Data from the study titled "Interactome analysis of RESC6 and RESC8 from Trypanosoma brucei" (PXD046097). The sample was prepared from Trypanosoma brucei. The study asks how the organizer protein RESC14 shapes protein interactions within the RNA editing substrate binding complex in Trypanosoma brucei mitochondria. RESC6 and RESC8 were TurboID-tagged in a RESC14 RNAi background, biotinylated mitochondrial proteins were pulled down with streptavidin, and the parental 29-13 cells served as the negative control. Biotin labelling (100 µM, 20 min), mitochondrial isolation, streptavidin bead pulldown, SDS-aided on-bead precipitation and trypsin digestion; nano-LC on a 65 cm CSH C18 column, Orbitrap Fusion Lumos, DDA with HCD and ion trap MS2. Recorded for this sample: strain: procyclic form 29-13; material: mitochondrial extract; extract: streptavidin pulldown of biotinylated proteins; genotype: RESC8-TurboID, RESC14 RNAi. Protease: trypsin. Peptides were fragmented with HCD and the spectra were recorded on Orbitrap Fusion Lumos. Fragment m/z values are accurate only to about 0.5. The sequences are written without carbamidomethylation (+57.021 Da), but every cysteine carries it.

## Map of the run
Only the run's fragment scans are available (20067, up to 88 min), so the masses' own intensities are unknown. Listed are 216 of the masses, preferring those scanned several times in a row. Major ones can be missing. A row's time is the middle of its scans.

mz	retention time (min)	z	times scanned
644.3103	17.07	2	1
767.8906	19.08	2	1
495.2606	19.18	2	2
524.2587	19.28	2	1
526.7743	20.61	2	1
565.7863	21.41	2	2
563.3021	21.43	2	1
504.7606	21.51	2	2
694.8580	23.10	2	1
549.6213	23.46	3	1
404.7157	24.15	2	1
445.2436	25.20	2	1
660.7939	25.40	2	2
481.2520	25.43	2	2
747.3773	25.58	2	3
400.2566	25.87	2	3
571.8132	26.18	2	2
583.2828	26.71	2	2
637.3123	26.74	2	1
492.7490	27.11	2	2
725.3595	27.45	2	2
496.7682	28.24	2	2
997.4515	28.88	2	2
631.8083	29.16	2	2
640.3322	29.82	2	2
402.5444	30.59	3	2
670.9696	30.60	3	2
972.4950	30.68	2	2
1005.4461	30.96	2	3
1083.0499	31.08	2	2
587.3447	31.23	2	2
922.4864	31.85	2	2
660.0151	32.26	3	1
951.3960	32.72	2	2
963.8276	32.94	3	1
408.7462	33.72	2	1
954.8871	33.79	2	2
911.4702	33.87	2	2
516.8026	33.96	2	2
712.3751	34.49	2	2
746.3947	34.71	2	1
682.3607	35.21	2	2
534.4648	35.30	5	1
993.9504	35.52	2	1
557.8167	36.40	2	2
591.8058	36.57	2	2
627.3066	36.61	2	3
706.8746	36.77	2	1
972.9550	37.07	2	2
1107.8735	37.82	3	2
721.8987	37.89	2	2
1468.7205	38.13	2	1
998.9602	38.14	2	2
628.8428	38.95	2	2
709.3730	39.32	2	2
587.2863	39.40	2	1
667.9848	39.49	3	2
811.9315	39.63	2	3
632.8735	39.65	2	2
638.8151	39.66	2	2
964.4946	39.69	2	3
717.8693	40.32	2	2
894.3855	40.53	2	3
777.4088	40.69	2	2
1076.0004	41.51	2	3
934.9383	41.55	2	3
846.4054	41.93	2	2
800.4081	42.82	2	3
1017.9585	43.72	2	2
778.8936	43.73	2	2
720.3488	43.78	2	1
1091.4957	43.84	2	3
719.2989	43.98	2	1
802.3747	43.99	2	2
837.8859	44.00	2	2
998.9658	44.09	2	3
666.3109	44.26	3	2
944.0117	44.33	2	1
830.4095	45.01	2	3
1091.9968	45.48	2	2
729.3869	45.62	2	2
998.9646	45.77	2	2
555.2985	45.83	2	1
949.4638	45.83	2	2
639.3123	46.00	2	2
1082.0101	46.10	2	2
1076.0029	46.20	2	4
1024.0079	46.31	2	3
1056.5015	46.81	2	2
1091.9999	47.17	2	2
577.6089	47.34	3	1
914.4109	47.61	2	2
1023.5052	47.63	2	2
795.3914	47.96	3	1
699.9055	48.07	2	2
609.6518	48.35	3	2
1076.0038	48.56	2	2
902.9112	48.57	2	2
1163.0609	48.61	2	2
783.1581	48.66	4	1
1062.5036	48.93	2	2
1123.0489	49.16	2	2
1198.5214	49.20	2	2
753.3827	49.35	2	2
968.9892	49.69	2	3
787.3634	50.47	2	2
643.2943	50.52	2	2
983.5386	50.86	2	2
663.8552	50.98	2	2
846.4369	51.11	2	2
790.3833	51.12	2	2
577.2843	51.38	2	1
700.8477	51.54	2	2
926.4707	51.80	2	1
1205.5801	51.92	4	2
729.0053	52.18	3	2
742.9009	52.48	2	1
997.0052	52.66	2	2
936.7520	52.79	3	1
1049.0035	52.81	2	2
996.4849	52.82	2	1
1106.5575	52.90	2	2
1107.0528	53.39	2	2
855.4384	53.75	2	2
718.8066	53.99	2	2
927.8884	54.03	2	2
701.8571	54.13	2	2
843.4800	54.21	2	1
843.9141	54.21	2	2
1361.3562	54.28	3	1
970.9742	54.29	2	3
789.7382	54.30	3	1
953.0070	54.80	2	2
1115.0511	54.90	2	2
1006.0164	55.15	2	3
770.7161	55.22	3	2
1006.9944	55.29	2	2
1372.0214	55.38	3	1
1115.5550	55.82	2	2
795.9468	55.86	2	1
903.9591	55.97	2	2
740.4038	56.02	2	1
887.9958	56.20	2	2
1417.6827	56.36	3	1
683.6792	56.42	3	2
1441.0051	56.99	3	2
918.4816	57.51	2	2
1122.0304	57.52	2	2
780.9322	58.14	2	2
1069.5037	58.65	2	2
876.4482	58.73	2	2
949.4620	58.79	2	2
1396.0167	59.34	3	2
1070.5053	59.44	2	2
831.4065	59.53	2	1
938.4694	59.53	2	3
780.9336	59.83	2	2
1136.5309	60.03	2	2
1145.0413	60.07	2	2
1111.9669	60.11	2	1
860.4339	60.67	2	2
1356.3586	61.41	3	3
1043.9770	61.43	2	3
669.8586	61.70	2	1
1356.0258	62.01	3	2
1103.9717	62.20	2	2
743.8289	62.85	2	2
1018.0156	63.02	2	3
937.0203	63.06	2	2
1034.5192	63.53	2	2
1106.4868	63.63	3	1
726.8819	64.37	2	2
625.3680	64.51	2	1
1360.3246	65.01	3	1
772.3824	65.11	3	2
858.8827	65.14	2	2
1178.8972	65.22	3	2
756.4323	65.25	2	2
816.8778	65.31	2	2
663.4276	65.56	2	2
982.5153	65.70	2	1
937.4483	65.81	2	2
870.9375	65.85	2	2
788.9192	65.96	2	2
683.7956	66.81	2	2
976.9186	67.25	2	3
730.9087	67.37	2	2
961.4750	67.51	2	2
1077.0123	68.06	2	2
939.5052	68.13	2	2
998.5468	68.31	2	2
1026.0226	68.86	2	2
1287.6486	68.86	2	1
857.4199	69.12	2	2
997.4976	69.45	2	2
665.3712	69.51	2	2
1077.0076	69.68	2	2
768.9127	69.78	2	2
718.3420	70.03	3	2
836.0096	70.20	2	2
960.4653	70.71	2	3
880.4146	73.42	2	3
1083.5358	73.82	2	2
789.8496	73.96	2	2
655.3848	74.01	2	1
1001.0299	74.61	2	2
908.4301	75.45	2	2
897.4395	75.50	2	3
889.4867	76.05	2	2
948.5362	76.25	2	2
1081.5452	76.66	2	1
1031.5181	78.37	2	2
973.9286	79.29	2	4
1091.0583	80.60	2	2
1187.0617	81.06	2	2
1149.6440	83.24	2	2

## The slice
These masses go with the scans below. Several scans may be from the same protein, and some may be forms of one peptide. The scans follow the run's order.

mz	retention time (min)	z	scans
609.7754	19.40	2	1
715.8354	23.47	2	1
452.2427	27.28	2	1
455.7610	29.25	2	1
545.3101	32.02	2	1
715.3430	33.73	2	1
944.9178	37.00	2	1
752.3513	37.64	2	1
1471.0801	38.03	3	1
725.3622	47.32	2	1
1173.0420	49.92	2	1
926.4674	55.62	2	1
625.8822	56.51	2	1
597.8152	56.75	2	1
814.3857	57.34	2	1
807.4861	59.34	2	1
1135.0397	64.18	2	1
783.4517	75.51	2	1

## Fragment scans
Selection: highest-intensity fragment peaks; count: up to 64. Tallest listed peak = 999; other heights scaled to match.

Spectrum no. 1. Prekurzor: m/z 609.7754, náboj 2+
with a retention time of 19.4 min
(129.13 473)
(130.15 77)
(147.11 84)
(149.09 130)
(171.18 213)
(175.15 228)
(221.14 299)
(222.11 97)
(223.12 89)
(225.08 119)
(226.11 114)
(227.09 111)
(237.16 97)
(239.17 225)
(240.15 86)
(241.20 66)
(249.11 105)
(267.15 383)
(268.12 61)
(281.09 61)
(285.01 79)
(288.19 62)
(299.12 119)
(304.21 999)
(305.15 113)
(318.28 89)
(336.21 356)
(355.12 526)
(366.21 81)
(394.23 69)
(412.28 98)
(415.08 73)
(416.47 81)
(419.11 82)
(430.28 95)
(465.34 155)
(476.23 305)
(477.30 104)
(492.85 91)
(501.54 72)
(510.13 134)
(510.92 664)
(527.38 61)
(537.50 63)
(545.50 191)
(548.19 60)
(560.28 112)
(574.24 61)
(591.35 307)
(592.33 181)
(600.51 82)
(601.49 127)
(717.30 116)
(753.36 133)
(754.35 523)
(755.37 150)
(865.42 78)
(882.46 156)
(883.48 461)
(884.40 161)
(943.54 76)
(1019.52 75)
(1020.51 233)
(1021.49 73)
First choice: VVHEYN[Deamidated]GDER [95%]
Source protein: Cytochrome C oxidase subunit IV (PMID:12467979) (trCOIV, Q4GYG7)
Assigned peaks: 171.18 = a2+; 175.15 = y1+; 304.21 = y2+; 318.28 = b3-H2O+; 336.21 = b3+; 419.11 = y3+; 465.34 = b4+; 476.23 = y4+; 477.30 = y4+ M+1; 510.92 = y8++; 560.28 = y9++; 574.24 = y5-NH3+; 591.35 = y5+; 754.35 = y6+; 755.37 = y6+ M+1; 865.42 = y7-H2O+; 883.48 = y7+; 884.40 = y7+ M+1; 1020.51 = y8+; 1021.49 = y8+ M+1

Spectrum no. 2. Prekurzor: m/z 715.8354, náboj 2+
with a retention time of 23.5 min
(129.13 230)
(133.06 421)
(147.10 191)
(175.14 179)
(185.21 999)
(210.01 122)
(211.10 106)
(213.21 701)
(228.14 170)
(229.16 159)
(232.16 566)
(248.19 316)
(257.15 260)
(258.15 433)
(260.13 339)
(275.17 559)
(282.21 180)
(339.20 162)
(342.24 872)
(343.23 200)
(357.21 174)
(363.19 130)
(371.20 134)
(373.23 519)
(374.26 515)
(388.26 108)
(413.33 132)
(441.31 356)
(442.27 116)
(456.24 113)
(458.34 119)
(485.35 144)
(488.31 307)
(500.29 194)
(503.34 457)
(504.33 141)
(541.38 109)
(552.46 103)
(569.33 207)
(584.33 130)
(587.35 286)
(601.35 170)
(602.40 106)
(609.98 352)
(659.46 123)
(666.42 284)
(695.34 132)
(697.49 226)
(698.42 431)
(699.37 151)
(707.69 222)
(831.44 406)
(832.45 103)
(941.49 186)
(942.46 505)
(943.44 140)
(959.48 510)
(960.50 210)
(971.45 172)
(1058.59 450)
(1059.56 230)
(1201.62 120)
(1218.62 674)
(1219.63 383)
First choice: LVCVQDESHDTK [99%]
Source protein: cytochrome-b5 reductase (Tb07.13M20.760, Q57Y80)
Assigned peaks: 129.13 = y1-H2O+; 147.10 = y1+; 185.21 = a2+; 213.21 = b2+; 248.19 = y2+; 363.19 = y3+; 373.23 = b3+; 500.29 = y4+; 569.33 = y5-H2O+; 587.35 = y5+; 609.98 = y10++; 659.46 = y11++; 697.49 = b6-H2O+; 698.42 = b6-NH3+; 831.44 = y7+; 832.45 = y7+ M+1; 941.49 = y8-H2O+; 959.48 = y8+; 960.50 = y8+ M+1; 1058.59 = y9+; 1059.56 = y9+ M+1; 1218.62 = y10+; 1219.63 = y10+ M+1

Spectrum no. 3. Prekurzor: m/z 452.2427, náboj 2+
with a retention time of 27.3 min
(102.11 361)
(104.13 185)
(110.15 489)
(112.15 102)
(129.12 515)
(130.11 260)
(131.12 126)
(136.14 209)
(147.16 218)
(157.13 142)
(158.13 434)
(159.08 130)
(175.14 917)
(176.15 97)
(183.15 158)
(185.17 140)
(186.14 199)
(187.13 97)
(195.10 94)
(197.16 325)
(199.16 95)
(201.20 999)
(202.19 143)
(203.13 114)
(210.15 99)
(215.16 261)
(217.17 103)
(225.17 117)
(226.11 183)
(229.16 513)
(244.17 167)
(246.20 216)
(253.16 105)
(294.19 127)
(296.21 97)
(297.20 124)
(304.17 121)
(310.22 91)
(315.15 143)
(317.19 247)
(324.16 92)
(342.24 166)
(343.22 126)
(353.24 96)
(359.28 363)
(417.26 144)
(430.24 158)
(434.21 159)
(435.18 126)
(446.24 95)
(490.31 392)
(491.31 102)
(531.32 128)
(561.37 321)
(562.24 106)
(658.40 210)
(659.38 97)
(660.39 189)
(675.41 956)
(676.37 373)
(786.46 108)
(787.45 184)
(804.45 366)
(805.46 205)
First choice: VENAMIAR [99%]
Source protein: Cytochrome C oxidase subunit IV (PMID:12467979) (trCOIV, Q4GYG7)
Assigned peaks: 104.13 = imm M; 157.13 = y1-H2O+; 158.13 = y1-NH3+; 175.14 = y1+; 201.20 = a2+; 229.16 = b2+; 246.20 = y2+; 315.15 = a3+; 342.24 = y3-NH3+; 343.22 = b3+; 359.28 = y3+; 490.31 = y4+; 491.31 = y4+ M+1; 561.37 = y5+; 562.24 = y5+ M+1; 658.40 = b6+; 659.38 = b6+ M+1; 675.41 = y6+; 676.37 = y6+ M+1; 786.46 = y7-H2O+; 787.45 = y7-NH3+; 804.45 = y7+; 805.46 = y7+ M+1

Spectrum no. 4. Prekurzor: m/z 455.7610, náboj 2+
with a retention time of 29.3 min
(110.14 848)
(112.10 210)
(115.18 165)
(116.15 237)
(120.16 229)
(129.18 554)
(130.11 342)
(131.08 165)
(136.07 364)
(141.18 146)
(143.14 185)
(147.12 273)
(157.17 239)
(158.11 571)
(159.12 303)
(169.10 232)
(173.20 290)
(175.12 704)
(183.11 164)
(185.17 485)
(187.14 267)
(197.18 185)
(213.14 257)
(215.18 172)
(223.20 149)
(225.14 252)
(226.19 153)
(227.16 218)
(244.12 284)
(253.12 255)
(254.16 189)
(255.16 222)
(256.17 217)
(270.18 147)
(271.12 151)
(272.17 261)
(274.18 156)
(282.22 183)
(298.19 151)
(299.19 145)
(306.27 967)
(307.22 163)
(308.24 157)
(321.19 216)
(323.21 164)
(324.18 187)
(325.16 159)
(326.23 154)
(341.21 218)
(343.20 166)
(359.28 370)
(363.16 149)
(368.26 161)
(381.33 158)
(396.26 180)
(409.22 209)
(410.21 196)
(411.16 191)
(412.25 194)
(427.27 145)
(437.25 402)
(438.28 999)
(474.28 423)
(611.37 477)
First choice: VSIHDAIR [98%]
Source protein: Uncharacterized protein (Tb10.6k15.2110, Q38AC7)
Assigned peaks: 110.14 = imm H; 157.17 = y1-H2O+; 169.10 = b2-H2O+; 175.12 = y1+; 187.14 = b2+; 270.18 = y2-H2O+; 272.17 = a3+; 282.22 = b3-H2O+; 306.27 = y5++; 341.21 = y3-H2O+; 359.28 = y3+; 437.25 = b4+; 474.28 = y4+; 611.37 = y5+

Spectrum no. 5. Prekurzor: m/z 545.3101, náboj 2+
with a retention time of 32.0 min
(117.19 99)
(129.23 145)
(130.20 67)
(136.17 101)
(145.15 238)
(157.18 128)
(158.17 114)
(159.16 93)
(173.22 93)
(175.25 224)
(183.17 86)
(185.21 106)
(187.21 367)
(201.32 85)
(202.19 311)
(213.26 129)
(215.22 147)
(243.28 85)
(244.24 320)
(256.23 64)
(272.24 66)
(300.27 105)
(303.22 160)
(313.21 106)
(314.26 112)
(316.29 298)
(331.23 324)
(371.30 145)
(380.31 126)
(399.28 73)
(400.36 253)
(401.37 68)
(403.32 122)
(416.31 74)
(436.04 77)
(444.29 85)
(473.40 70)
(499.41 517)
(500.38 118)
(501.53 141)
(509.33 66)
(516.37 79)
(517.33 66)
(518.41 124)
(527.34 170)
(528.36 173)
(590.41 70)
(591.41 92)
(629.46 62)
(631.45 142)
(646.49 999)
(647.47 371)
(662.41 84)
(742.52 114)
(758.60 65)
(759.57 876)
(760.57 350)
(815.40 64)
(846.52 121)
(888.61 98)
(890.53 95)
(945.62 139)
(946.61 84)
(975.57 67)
First choice: SGGELFVRPK [99%]
Source protein: Uncharacterized protein (Tb07.29K4.425, Q57VT0)
Assigned peaks: 117.19 = a2+; 129.23 = y1-H2O+; 145.15 = b2+; 202.19 = b3+; 244.24 = y2+; 303.22 = a4+; 313.21 = b4-H2O+; 331.23 = b4+; 380.31 = y6++; 400.36 = y3+; 401.37 = y3+ M+1; 416.31 = a5+; 436.04 = y7-H2O++; 444.29 = b5+; 473.40 = y8++; 499.41 = y4+; 500.38 = y4+ M+1; 591.41 = b6+; 629.46 = y5-NH3+; 646.49 = y5+; 647.47 = y5+ M+1; 662.41 = a7+; 742.52 = y6-NH3+; 759.57 = y6+; 760.57 = y6+ M+1; 846.52 = b8+; 888.61 = y7+; 945.62 = y8+; 946.61 = y8+ M+1

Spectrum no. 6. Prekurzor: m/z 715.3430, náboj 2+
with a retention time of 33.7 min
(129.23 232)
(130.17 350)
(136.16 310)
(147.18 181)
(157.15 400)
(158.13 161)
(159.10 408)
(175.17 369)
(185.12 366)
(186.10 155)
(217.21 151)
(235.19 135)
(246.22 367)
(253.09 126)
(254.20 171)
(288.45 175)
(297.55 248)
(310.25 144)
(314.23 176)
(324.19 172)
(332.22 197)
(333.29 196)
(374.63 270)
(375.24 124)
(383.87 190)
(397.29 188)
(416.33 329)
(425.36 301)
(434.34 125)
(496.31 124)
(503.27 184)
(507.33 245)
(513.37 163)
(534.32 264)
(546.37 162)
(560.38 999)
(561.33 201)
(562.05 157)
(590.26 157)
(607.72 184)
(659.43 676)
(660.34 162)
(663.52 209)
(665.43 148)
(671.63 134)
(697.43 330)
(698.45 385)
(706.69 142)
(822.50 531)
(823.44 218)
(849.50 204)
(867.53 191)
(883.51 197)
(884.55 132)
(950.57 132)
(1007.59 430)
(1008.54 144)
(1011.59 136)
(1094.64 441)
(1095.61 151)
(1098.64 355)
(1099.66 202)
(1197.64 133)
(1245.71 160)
First choice: SPFSQSVYHSYK [99%]
Source protein: cytochrome-b5 reductase (Tb07.13M20.760, Q57Y80)
Assigned peaks: 129.23 = y1-H2O+; 136.16 = imm Y; 147.18 = y1+; 157.15 = a2+; 185.12 = b2+; 310.25 = y2+; 314.23 = b3-H2O+; 332.22 = b3+; 397.29 = y3+; 534.32 = y4+; 697.43 = y5+; 706.69 = p-H2O++; 883.51 = y7+; 884.55 = y7+ M+1; 1011.59 = y8+; 1098.64 = y9+; 1099.66 = y9+ M+1; 1245.71 = y10+

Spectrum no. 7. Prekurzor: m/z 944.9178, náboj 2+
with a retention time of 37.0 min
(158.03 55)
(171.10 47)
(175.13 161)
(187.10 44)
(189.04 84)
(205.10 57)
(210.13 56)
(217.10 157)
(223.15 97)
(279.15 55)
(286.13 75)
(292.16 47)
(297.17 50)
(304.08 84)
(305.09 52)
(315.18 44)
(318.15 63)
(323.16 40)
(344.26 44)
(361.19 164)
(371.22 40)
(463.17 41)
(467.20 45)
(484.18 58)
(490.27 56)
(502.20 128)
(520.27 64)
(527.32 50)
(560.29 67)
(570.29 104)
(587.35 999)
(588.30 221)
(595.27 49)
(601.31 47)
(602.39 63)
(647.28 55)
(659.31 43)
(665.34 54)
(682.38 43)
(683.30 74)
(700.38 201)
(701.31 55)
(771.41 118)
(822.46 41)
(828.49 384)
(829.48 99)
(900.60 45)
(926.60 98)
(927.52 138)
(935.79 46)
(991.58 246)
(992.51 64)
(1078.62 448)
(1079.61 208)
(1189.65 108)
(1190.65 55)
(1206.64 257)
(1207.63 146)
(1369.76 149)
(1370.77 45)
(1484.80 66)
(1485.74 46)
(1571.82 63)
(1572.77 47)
First choice: SETSDYQSYGAIPEGER [99%]
Source protein: Uncharacterized protein (Tb10.6k15.2110, Q38AC7)
Assigned peaks: 175.13 = y1+; 189.04 = a2+; 217.10 = b2+; 286.13 = y2-H2O+; 304.08 = y2+; 318.15 = b3+; 344.26 = y3-NH3+; 361.19 = y3+; 490.27 = y4+; 502.20 = b5-H2O+; 520.27 = b5+; 570.29 = y5-NH3+; 587.35 = y5+; 588.30 = y5+ M+1; 665.34 = b6-H2O+; 682.38 = y6-H2O+; 683.30 = b6+; 700.38 = y6+; 701.31 = y6+ M+1; 771.41 = y7+; 828.49 = y8+; 829.48 = y8+ M+1; 991.58 = y9+; 992.51 = y9+ M+1; 1078.62 = y10+; 1079.61 = y10+ M+1; 1189.65 = y11-NH3+ or b11+; 1206.64 = y11+; 1207.63 = y11+ M+1; 1369.76 = y12+; 1370.77 = y12+ M+1; 1484.80 = y13+; 1485.74 = y13+ M+1; 1571.82 = y14+; 1572.77 = y14+ M+1

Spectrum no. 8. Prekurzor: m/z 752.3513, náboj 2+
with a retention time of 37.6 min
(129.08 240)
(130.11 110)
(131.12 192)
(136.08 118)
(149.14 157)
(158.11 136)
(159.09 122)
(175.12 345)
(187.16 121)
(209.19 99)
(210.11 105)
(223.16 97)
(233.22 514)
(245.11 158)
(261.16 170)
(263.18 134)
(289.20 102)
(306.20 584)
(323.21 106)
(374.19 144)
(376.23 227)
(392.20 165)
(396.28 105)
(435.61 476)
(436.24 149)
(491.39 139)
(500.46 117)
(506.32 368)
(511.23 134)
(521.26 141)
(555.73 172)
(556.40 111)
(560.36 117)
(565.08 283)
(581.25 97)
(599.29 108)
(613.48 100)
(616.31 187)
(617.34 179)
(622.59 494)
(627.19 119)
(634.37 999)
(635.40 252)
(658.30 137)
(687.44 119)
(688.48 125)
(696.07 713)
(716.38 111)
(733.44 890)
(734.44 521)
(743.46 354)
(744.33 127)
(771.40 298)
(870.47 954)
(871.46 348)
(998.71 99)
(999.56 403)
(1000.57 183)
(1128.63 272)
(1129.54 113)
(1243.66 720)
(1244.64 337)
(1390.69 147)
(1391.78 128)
First choice: IFDEEHVQAEMR [99%]
Source protein: Cytochrome C oxidase subunit IV (PMID:12467979) (trCOIV, Q4GYG7)
Assigned peaks: 158.11 = y1-NH3+; 175.12 = y1+; 233.22 = a2+; 261.16 = b2+; 289.20 = y2-NH3+; 306.20 = y2+; 376.23 = b3+; 435.61 = y7++ or b7++; 500.46 = y8++; 506.32 = y4+; 565.08 = y9++; 616.31 = b5-H2O+ or y5-H2O+; 622.59 = y10++; 634.37 = y5+ or b5+; 696.07 = y11++; 716.38 = y6-NH3+; 733.44 = y6+; 734.44 = y6+ M+1; 743.46 = p-H2O++; 771.40 = b6+; 870.47 = y7+; 871.46 = y7+ M+1; 999.56 = y8+; 1000.57 = y8+ M+1; 1128.63 = y9+; 1129.54 = y9+ M+1; 1243.66 = y10+; 1244.64 = y10+ M+1; 1390.69 = y11+; 1391.78 = y11+ M+1

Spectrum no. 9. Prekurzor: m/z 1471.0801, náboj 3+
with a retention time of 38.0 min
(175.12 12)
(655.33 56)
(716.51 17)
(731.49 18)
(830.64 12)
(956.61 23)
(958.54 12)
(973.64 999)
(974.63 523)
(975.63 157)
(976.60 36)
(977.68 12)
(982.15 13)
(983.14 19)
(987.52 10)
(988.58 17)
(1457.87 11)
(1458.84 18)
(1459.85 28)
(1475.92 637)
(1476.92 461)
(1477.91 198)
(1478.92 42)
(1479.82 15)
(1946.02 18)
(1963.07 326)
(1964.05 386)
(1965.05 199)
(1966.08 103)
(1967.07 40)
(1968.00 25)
First choice: unknown

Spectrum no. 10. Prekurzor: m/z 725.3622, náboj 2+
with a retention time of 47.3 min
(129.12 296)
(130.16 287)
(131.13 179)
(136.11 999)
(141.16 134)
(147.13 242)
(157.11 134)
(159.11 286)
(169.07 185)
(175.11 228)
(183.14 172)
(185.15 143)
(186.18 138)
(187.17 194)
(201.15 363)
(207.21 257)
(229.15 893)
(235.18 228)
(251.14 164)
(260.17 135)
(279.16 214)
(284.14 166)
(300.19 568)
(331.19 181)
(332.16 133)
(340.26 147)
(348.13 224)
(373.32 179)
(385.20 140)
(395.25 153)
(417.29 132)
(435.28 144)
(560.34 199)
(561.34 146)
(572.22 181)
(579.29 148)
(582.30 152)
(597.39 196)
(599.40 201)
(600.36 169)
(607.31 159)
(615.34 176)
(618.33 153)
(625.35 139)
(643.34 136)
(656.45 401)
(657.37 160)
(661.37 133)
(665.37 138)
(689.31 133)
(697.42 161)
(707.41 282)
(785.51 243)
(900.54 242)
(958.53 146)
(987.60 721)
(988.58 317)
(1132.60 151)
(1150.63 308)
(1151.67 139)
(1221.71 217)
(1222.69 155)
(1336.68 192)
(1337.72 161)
First choice: IDAYSDEGPELLK [99%]
Source protein: Chaperone protein DNAJ, putative (Tb11.02.2880, Q385P6)
Assigned peaks: 129.12 = y1-H2O+; 136.11 = imm Y; 147.13 = y1+; 201.15 = a2+; 229.15 = b2+; 260.17 = y2+; 300.19 = b3+; 373.32 = y3+; 435.28 = a4+; 599.40 = y5+; 656.45 = y6+; 657.37 = y6+ M+1; 665.37 = b6+; 785.51 = y7+; 900.54 = y8+; 987.60 = y9+; 988.58 = y9+ M+1; 1132.60 = y10-H2O+; 1150.63 = y10+; 1151.67 = y10+ M+1; 1221.71 = y11+; 1222.69 = y11+ M+1; 1336.68 = y12+; 1337.72 = y12+ M+1

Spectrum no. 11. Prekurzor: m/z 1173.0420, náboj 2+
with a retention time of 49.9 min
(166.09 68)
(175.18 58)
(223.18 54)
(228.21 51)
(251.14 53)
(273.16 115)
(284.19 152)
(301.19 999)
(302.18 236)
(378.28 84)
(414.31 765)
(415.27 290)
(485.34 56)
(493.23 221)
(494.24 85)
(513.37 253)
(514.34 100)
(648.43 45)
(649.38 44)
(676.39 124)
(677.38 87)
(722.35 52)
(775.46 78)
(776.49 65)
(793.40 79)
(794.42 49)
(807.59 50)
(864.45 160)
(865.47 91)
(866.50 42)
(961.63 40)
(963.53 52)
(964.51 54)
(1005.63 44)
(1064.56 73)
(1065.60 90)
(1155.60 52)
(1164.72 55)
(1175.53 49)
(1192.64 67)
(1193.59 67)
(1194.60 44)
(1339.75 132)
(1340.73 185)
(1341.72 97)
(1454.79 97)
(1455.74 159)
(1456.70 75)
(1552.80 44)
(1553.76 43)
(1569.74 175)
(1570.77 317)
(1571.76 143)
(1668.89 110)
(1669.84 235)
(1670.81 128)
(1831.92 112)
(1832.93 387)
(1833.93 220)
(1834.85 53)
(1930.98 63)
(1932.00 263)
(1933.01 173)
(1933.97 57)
First choice: YHIVYVDDFQTVAANDSCAR with an M+1 precursor [90%]
Source protein: Cytochrome C oxidase subunit IV (PMID:12467979) (trCOIV, Q4GYG7)
Assigned peaks: 175.18 = y1+; 228.21 = y2-H2O+; 273.16 = a2+; 284.19 = b2-NH3+; 301.19 = b2+; 414.31 = b3+; 415.27 = b3+ M+1; 485.34 = a4+; 493.23 = y4+; 494.24 = y4+ M+1; 513.37 = b4+; 514.34 = b4+ M+1; 648.43 = a5+; 676.39 = b5+; 722.35 = y6+; 775.46 = b6+; 793.40 = y7+; 794.42 = y7+ M+1; 864.45 = y8+; 865.47 = y8+ M+1; 963.53 = y9+; 1005.63 = b8+; 1064.56 = y10+; 1175.53 = y11-NH3+; 1192.64 = y11+; 1339.75 = y12+; 1454.79 = y13+; 1552.80 = y14-NH3+; 1553.76 = y14-NH3+ M+1; 1569.74 = y14+; 1668.89 = y15+; 1831.92 = y16+; 1930.98 = y17+

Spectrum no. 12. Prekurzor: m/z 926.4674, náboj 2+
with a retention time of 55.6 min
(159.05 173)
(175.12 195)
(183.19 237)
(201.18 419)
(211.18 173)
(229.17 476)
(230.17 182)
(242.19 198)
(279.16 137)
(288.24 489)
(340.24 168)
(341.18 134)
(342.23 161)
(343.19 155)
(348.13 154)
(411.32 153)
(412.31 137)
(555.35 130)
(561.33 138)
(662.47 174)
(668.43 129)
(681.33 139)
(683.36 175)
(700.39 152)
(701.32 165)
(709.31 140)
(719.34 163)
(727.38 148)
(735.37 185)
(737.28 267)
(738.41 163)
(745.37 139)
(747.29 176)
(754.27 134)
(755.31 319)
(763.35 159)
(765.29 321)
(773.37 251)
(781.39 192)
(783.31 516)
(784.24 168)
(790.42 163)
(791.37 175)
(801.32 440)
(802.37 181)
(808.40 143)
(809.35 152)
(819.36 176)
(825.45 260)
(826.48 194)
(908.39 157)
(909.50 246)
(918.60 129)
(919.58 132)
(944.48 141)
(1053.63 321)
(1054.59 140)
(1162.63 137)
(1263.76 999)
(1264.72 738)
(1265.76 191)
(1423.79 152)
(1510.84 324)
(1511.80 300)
First choice: EVISCPIEVYTSADLR [99%]
Source protein: Chaperone protein DNAJ, putative (Tb11.02.2880, Q385P6)
Assigned peaks: 175.12 = y1+; 201.18 = a2+; 211.18 = b2-H2O+; 229.17 = b2+; 288.24 = y2+; 342.23 = b3+; 411.32 = b4-H2O+; 561.33 = y5+; 662.47 = y6+; 668.43 = b6-H2O+; 781.39 = b7-H2O+; 808.40 = y7-NH3+; 825.45 = y7+; 1053.63 = y9+; 1054.59 = y9+ M+1; 1162.63 = a10+; 1263.76 = y11+; 1264.72 = y11+ M+1; 1423.79 = y12+; 1510.84 = y13+; 1511.80 = y13+ M+1

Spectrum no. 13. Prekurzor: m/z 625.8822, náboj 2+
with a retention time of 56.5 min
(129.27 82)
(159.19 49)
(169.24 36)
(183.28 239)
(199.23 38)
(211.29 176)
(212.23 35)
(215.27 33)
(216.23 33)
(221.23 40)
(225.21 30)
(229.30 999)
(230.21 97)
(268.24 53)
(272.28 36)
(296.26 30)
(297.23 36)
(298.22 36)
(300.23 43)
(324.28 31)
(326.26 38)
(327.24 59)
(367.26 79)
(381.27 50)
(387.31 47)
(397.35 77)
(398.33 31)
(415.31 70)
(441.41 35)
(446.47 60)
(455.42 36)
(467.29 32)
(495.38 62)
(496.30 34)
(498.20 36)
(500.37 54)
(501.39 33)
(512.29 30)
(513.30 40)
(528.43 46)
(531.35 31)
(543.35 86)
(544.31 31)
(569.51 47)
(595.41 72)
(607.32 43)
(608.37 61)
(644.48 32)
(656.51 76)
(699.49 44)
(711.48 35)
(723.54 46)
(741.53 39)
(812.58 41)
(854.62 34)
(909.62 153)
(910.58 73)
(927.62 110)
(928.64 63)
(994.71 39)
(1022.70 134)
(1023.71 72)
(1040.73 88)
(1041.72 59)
First choice: LPLGFKPTPAPL [99%]
Source protein: Uncharacterized protein (Tb07.29K4.425, Q57VT0)
Assigned peaks: 183.28 = a2+; 211.29 = b2+; 229.30 = y2+; 296.26 = a3+; 300.23 = y3+; 324.28 = b3+; 381.27 = b4+; 397.35 = y4+; 500.37 = a5+; 528.43 = b5+; 595.41 = y6+; 656.51 = b6+; 723.54 = y7+; 854.62 = b8+; 909.62 = y9-H2O+; 927.62 = y9+; 928.64 = y9+ M+1; 994.71 = a10+; 1022.70 = b10+; 1040.73 = y10+; 1041.72 = y10+ M+1

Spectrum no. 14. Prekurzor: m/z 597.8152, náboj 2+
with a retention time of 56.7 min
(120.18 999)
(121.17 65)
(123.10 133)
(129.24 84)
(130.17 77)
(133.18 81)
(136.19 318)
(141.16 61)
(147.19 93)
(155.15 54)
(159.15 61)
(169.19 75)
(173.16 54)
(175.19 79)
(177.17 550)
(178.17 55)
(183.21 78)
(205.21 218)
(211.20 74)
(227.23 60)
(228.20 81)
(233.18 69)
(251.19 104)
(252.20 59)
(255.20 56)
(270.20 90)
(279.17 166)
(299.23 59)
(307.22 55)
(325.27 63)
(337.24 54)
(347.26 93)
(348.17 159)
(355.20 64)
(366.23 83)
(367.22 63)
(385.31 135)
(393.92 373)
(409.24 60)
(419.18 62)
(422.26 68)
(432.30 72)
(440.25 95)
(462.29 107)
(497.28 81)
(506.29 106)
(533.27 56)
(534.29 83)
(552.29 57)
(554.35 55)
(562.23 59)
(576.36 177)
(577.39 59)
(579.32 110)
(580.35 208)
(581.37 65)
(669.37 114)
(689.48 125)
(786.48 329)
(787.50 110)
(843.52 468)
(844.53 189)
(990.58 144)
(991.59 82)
First choice: GFFGPLNDSLK [99%]
Source protein: Uncharacterized protein (Tb07.29K4.425, Q57VT0)
Assigned peaks: 120.18 = imm F; 129.24 = y1-H2O+; 147.19 = y1+; 177.17 = a2+; 205.21 = b2+; 347.26 = y3+; 393.92 = y7++; 409.24 = b4+; 422.26 = y8++; 462.29 = y4+; 506.29 = b5+; 576.36 = y5+; 577.39 = y5+ M+1; 689.48 = y6+; 786.48 = y7+; 787.50 = y7+ M+1; 843.52 = y8+; 844.53 = y8+ M+1; 990.58 = y9+; 991.59 = y9+ M+1

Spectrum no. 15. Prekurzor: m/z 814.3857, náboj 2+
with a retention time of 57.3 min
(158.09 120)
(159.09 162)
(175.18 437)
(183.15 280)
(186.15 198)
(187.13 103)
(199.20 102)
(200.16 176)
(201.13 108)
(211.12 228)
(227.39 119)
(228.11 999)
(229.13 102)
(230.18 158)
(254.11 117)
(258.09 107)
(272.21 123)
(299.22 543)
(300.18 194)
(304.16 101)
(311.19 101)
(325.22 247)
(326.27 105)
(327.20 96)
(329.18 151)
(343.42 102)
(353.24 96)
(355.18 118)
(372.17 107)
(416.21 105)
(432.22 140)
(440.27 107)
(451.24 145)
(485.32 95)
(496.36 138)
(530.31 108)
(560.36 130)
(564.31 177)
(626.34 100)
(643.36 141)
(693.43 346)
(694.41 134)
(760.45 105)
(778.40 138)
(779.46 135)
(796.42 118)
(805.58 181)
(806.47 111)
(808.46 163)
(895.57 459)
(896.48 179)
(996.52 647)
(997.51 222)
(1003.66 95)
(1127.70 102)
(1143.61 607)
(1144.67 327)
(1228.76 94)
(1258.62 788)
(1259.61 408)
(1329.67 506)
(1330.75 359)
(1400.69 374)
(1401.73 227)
First choice: LNAADFTSDELFER [99%]
Source protein: Chaperone protein DNAJ, putative (Tb11.02.2880, Q385P6)
Assigned peaks: 175.18 = y1+; 200.16 = a2+; 211.12 = b2-NH3+; 228.11 = b2+; 299.22 = b3+; 304.16 = y2+; 353.24 = b4-NH3+; 451.24 = y3+; 485.32 = b5+; 564.31 = y4+; 693.43 = y5+; 694.41 = y5+ M+1; 805.58 = p-H2O++; 808.46 = y6+; 895.57 = y7+; 896.48 = y7+ M+1; 996.52 = y8+; 997.51 = y8+ M+1; 1143.61 = y9+; 1144.67 = y9+ M+1; 1258.62 = y10+; 1259.61 = y10+ M+1; 1329.67 = y11+; 1330.75 = y11+ M+1; 1400.69 = y12+; 1401.73 = y12+ M+1

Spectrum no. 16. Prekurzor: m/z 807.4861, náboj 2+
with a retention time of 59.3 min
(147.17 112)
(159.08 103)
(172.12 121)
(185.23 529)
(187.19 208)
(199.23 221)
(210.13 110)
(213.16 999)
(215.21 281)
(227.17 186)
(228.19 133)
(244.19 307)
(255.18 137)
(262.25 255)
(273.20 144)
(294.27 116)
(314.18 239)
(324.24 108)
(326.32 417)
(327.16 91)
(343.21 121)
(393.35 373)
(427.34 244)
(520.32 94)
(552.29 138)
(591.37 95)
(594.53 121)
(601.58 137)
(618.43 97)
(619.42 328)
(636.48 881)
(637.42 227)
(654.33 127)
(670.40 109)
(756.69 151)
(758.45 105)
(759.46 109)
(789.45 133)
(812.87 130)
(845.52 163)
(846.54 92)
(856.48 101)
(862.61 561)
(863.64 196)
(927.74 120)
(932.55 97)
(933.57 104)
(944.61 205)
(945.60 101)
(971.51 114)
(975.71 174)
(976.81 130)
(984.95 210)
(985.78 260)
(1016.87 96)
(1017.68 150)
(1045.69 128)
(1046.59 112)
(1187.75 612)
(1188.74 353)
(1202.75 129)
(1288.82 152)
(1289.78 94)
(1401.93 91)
First choice: IVITPDLPEPPVVPK [99%]
Source protein: Right handed beta helix domain-containing protein (Tb04.2L9.1180, Q581R3)
Assigned peaks: 147.17 = y1+; 185.23 = a2+; 213.16 = b2+; 227.17 = y2-NH3+; 244.19 = y2+; 326.32 = b3+; 343.21 = y3+; 427.34 = b4+; 594.53 = y11++; 618.43 = y6-H2O+; 619.42 = y6-NH3+; 636.48 = y6+; 637.42 = y6+ M+1; 845.52 = y8-NH3+; 846.54 = y8-NH3+ M+1; 862.61 = y8+; 863.64 = y8+ M+1; 975.71 = y9+; 976.81 = y9+ M+1; 1187.75 = y11+; 1188.74 = y11+ M+1; 1288.82 = y12+; 1289.78 = y12+ M+1; 1401.93 = y13+

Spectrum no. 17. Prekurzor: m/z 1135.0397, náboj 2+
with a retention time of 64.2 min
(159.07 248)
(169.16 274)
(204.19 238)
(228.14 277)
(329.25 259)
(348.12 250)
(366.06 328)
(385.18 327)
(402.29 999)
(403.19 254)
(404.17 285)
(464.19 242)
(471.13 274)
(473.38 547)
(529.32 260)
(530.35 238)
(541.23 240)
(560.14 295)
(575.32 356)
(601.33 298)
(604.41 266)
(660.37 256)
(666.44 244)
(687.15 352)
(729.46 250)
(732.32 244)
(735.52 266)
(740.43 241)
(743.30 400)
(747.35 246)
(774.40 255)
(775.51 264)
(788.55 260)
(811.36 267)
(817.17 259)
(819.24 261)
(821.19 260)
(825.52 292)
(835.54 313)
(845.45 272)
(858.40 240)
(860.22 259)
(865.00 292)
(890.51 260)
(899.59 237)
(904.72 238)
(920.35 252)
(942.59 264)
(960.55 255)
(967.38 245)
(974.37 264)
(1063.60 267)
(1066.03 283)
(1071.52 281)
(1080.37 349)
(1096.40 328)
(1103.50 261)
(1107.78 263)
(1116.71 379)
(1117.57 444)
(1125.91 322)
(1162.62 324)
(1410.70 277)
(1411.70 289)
First choice: ITGAGGECLTFDQLAMMAPTGK [90%]
Source protein: Large ribosomal subunit protein eL18 (RPL18-A, P50885)
Assigned peaks: 204.19 = y2+; 402.29 = y4+; 403.19 = y4+ M+1; 473.38 = y5+; 604.41 = y6+; 735.52 = y7+; 942.59 = b10-H2O+; 960.55 = b10+; 1125.91 = p-H2O++; 1162.62 = y11+; 1410.70 = y13+; 1411.70 = y13+ M+1

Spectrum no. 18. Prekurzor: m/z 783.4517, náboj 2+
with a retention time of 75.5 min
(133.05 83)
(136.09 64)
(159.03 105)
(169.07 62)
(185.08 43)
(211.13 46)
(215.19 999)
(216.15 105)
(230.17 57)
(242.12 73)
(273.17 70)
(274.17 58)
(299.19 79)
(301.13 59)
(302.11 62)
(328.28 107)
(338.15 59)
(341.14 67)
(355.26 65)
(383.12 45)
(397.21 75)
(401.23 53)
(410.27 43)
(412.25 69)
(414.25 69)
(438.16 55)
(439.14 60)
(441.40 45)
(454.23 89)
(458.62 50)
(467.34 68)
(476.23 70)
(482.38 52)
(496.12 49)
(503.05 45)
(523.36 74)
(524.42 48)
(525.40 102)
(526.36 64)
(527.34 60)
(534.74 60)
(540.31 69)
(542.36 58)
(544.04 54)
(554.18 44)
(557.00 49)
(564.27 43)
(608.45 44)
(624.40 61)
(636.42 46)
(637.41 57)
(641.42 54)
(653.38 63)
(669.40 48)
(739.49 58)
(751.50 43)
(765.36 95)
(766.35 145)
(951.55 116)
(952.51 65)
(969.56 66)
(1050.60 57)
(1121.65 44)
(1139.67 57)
First choice: QILGQLDGGSVAVLPV [99%]
Source protein: Bifunctional ligase/repressor BirA (birA, P06709, Escherichia coli), a common contaminant
Assigned peaks: 215.19 = y2+; 242.12 = b2+; 328.28 = y3+; 338.15 = b3-NH3+; 355.26 = b3+; 412.25 = b4+; 523.36 = b5-NH3+; 540.31 = b5+; 636.42 = b6-NH3+; 653.38 = b6+; 751.50 = b7-NH3+; 951.55 = b10-H2O+; 969.56 = b10+; 1050.60 = b11-H2O+; 1121.65 = b12-H2O+; 1139.67 = b12+

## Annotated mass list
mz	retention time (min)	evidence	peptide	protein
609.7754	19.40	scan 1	VVHEYN[Deamidated]GDER	trCOIV
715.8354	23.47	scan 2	LVCVQDESHDTK	Tb07.13M20.760
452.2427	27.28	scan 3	VENAMIAR	trCOIV
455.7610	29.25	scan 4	VSIHDAIR	Uncharacterized protein (Q38AC7)
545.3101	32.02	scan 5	SGGELFVRPK	Tb07.29K4.425
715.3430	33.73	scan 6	SPFSQSVYHSYK	Tb07.13M20.760
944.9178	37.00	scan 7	SETSDYQSYGAIPEGER	Uncharacterized protein (Q38AC7)
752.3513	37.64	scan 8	IFDEEHVQAEMR	trCOIV
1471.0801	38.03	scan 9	not assigned	-
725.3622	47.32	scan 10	IDAYSDEGPELLK	Chaperone protein DNAJ, putative (Q385P6)
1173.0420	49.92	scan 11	YHIVYVDDFQTVAANDSCAR with an M+1 precursor	trCOIV
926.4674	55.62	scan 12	EVISCPIEVYTSADLR	Chaperone protein DNAJ, putative (Q385P6)
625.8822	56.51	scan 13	LPLGFKPTPAPL	Tb07.29K4.425
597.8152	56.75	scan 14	GFFGPLNDSLK	Tb07.29K4.425
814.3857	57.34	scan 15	LNAADFTSDELFER	Chaperone protein DNAJ, putative (Q385P6)
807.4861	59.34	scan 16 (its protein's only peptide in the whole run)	IVITPDLPEPPVVPK	Right handed beta helix domain-containing protein (Q581R3) (rests on one peptide)
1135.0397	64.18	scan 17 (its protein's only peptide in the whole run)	ITGAGGECLTFDQLAMMAPTGK	RPL18-A (rests on one peptide)
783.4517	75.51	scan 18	QILGQLDGGSVAVLPV	birA of Escherichia coli, a contaminant

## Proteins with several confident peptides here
- Scans 1, 3, 8 and 11: 4 peptides of Cytochrome C oxidase subunit IV (PMID:12467979) (trCOIV, Q4GYG7). These scans cover residues 149-168, 227-246 and 310-319 of its 353 residues.
- Scans 2 and 6: 2 peptides of cytochrome-b5 reductase (Tb07.13M20.760, Q57Y80). These scans cover residues 32-55 of its 287 residues.
- Scans 4 and 7: 2 peptides of Uncharacterized protein (Tb10.6k15.2110, Q38AC7). These scans cover residues 50-57 and 144-160 of its 178 residues.
- Scans 5, 13 and 14: 3 peptides of Uncharacterized protein (Tb07.29K4.425, Q57VT0). These scans cover residues 18-27, 39-49 and 113-124 of its 124 residues.
- Scans 10, 12 and 15: 3 peptides of Chaperone protein DNAJ, putative (Tb11.02.2880, Q385P6). These scans cover residues 114-127, 197-209 and 638-653 of its 766 residues.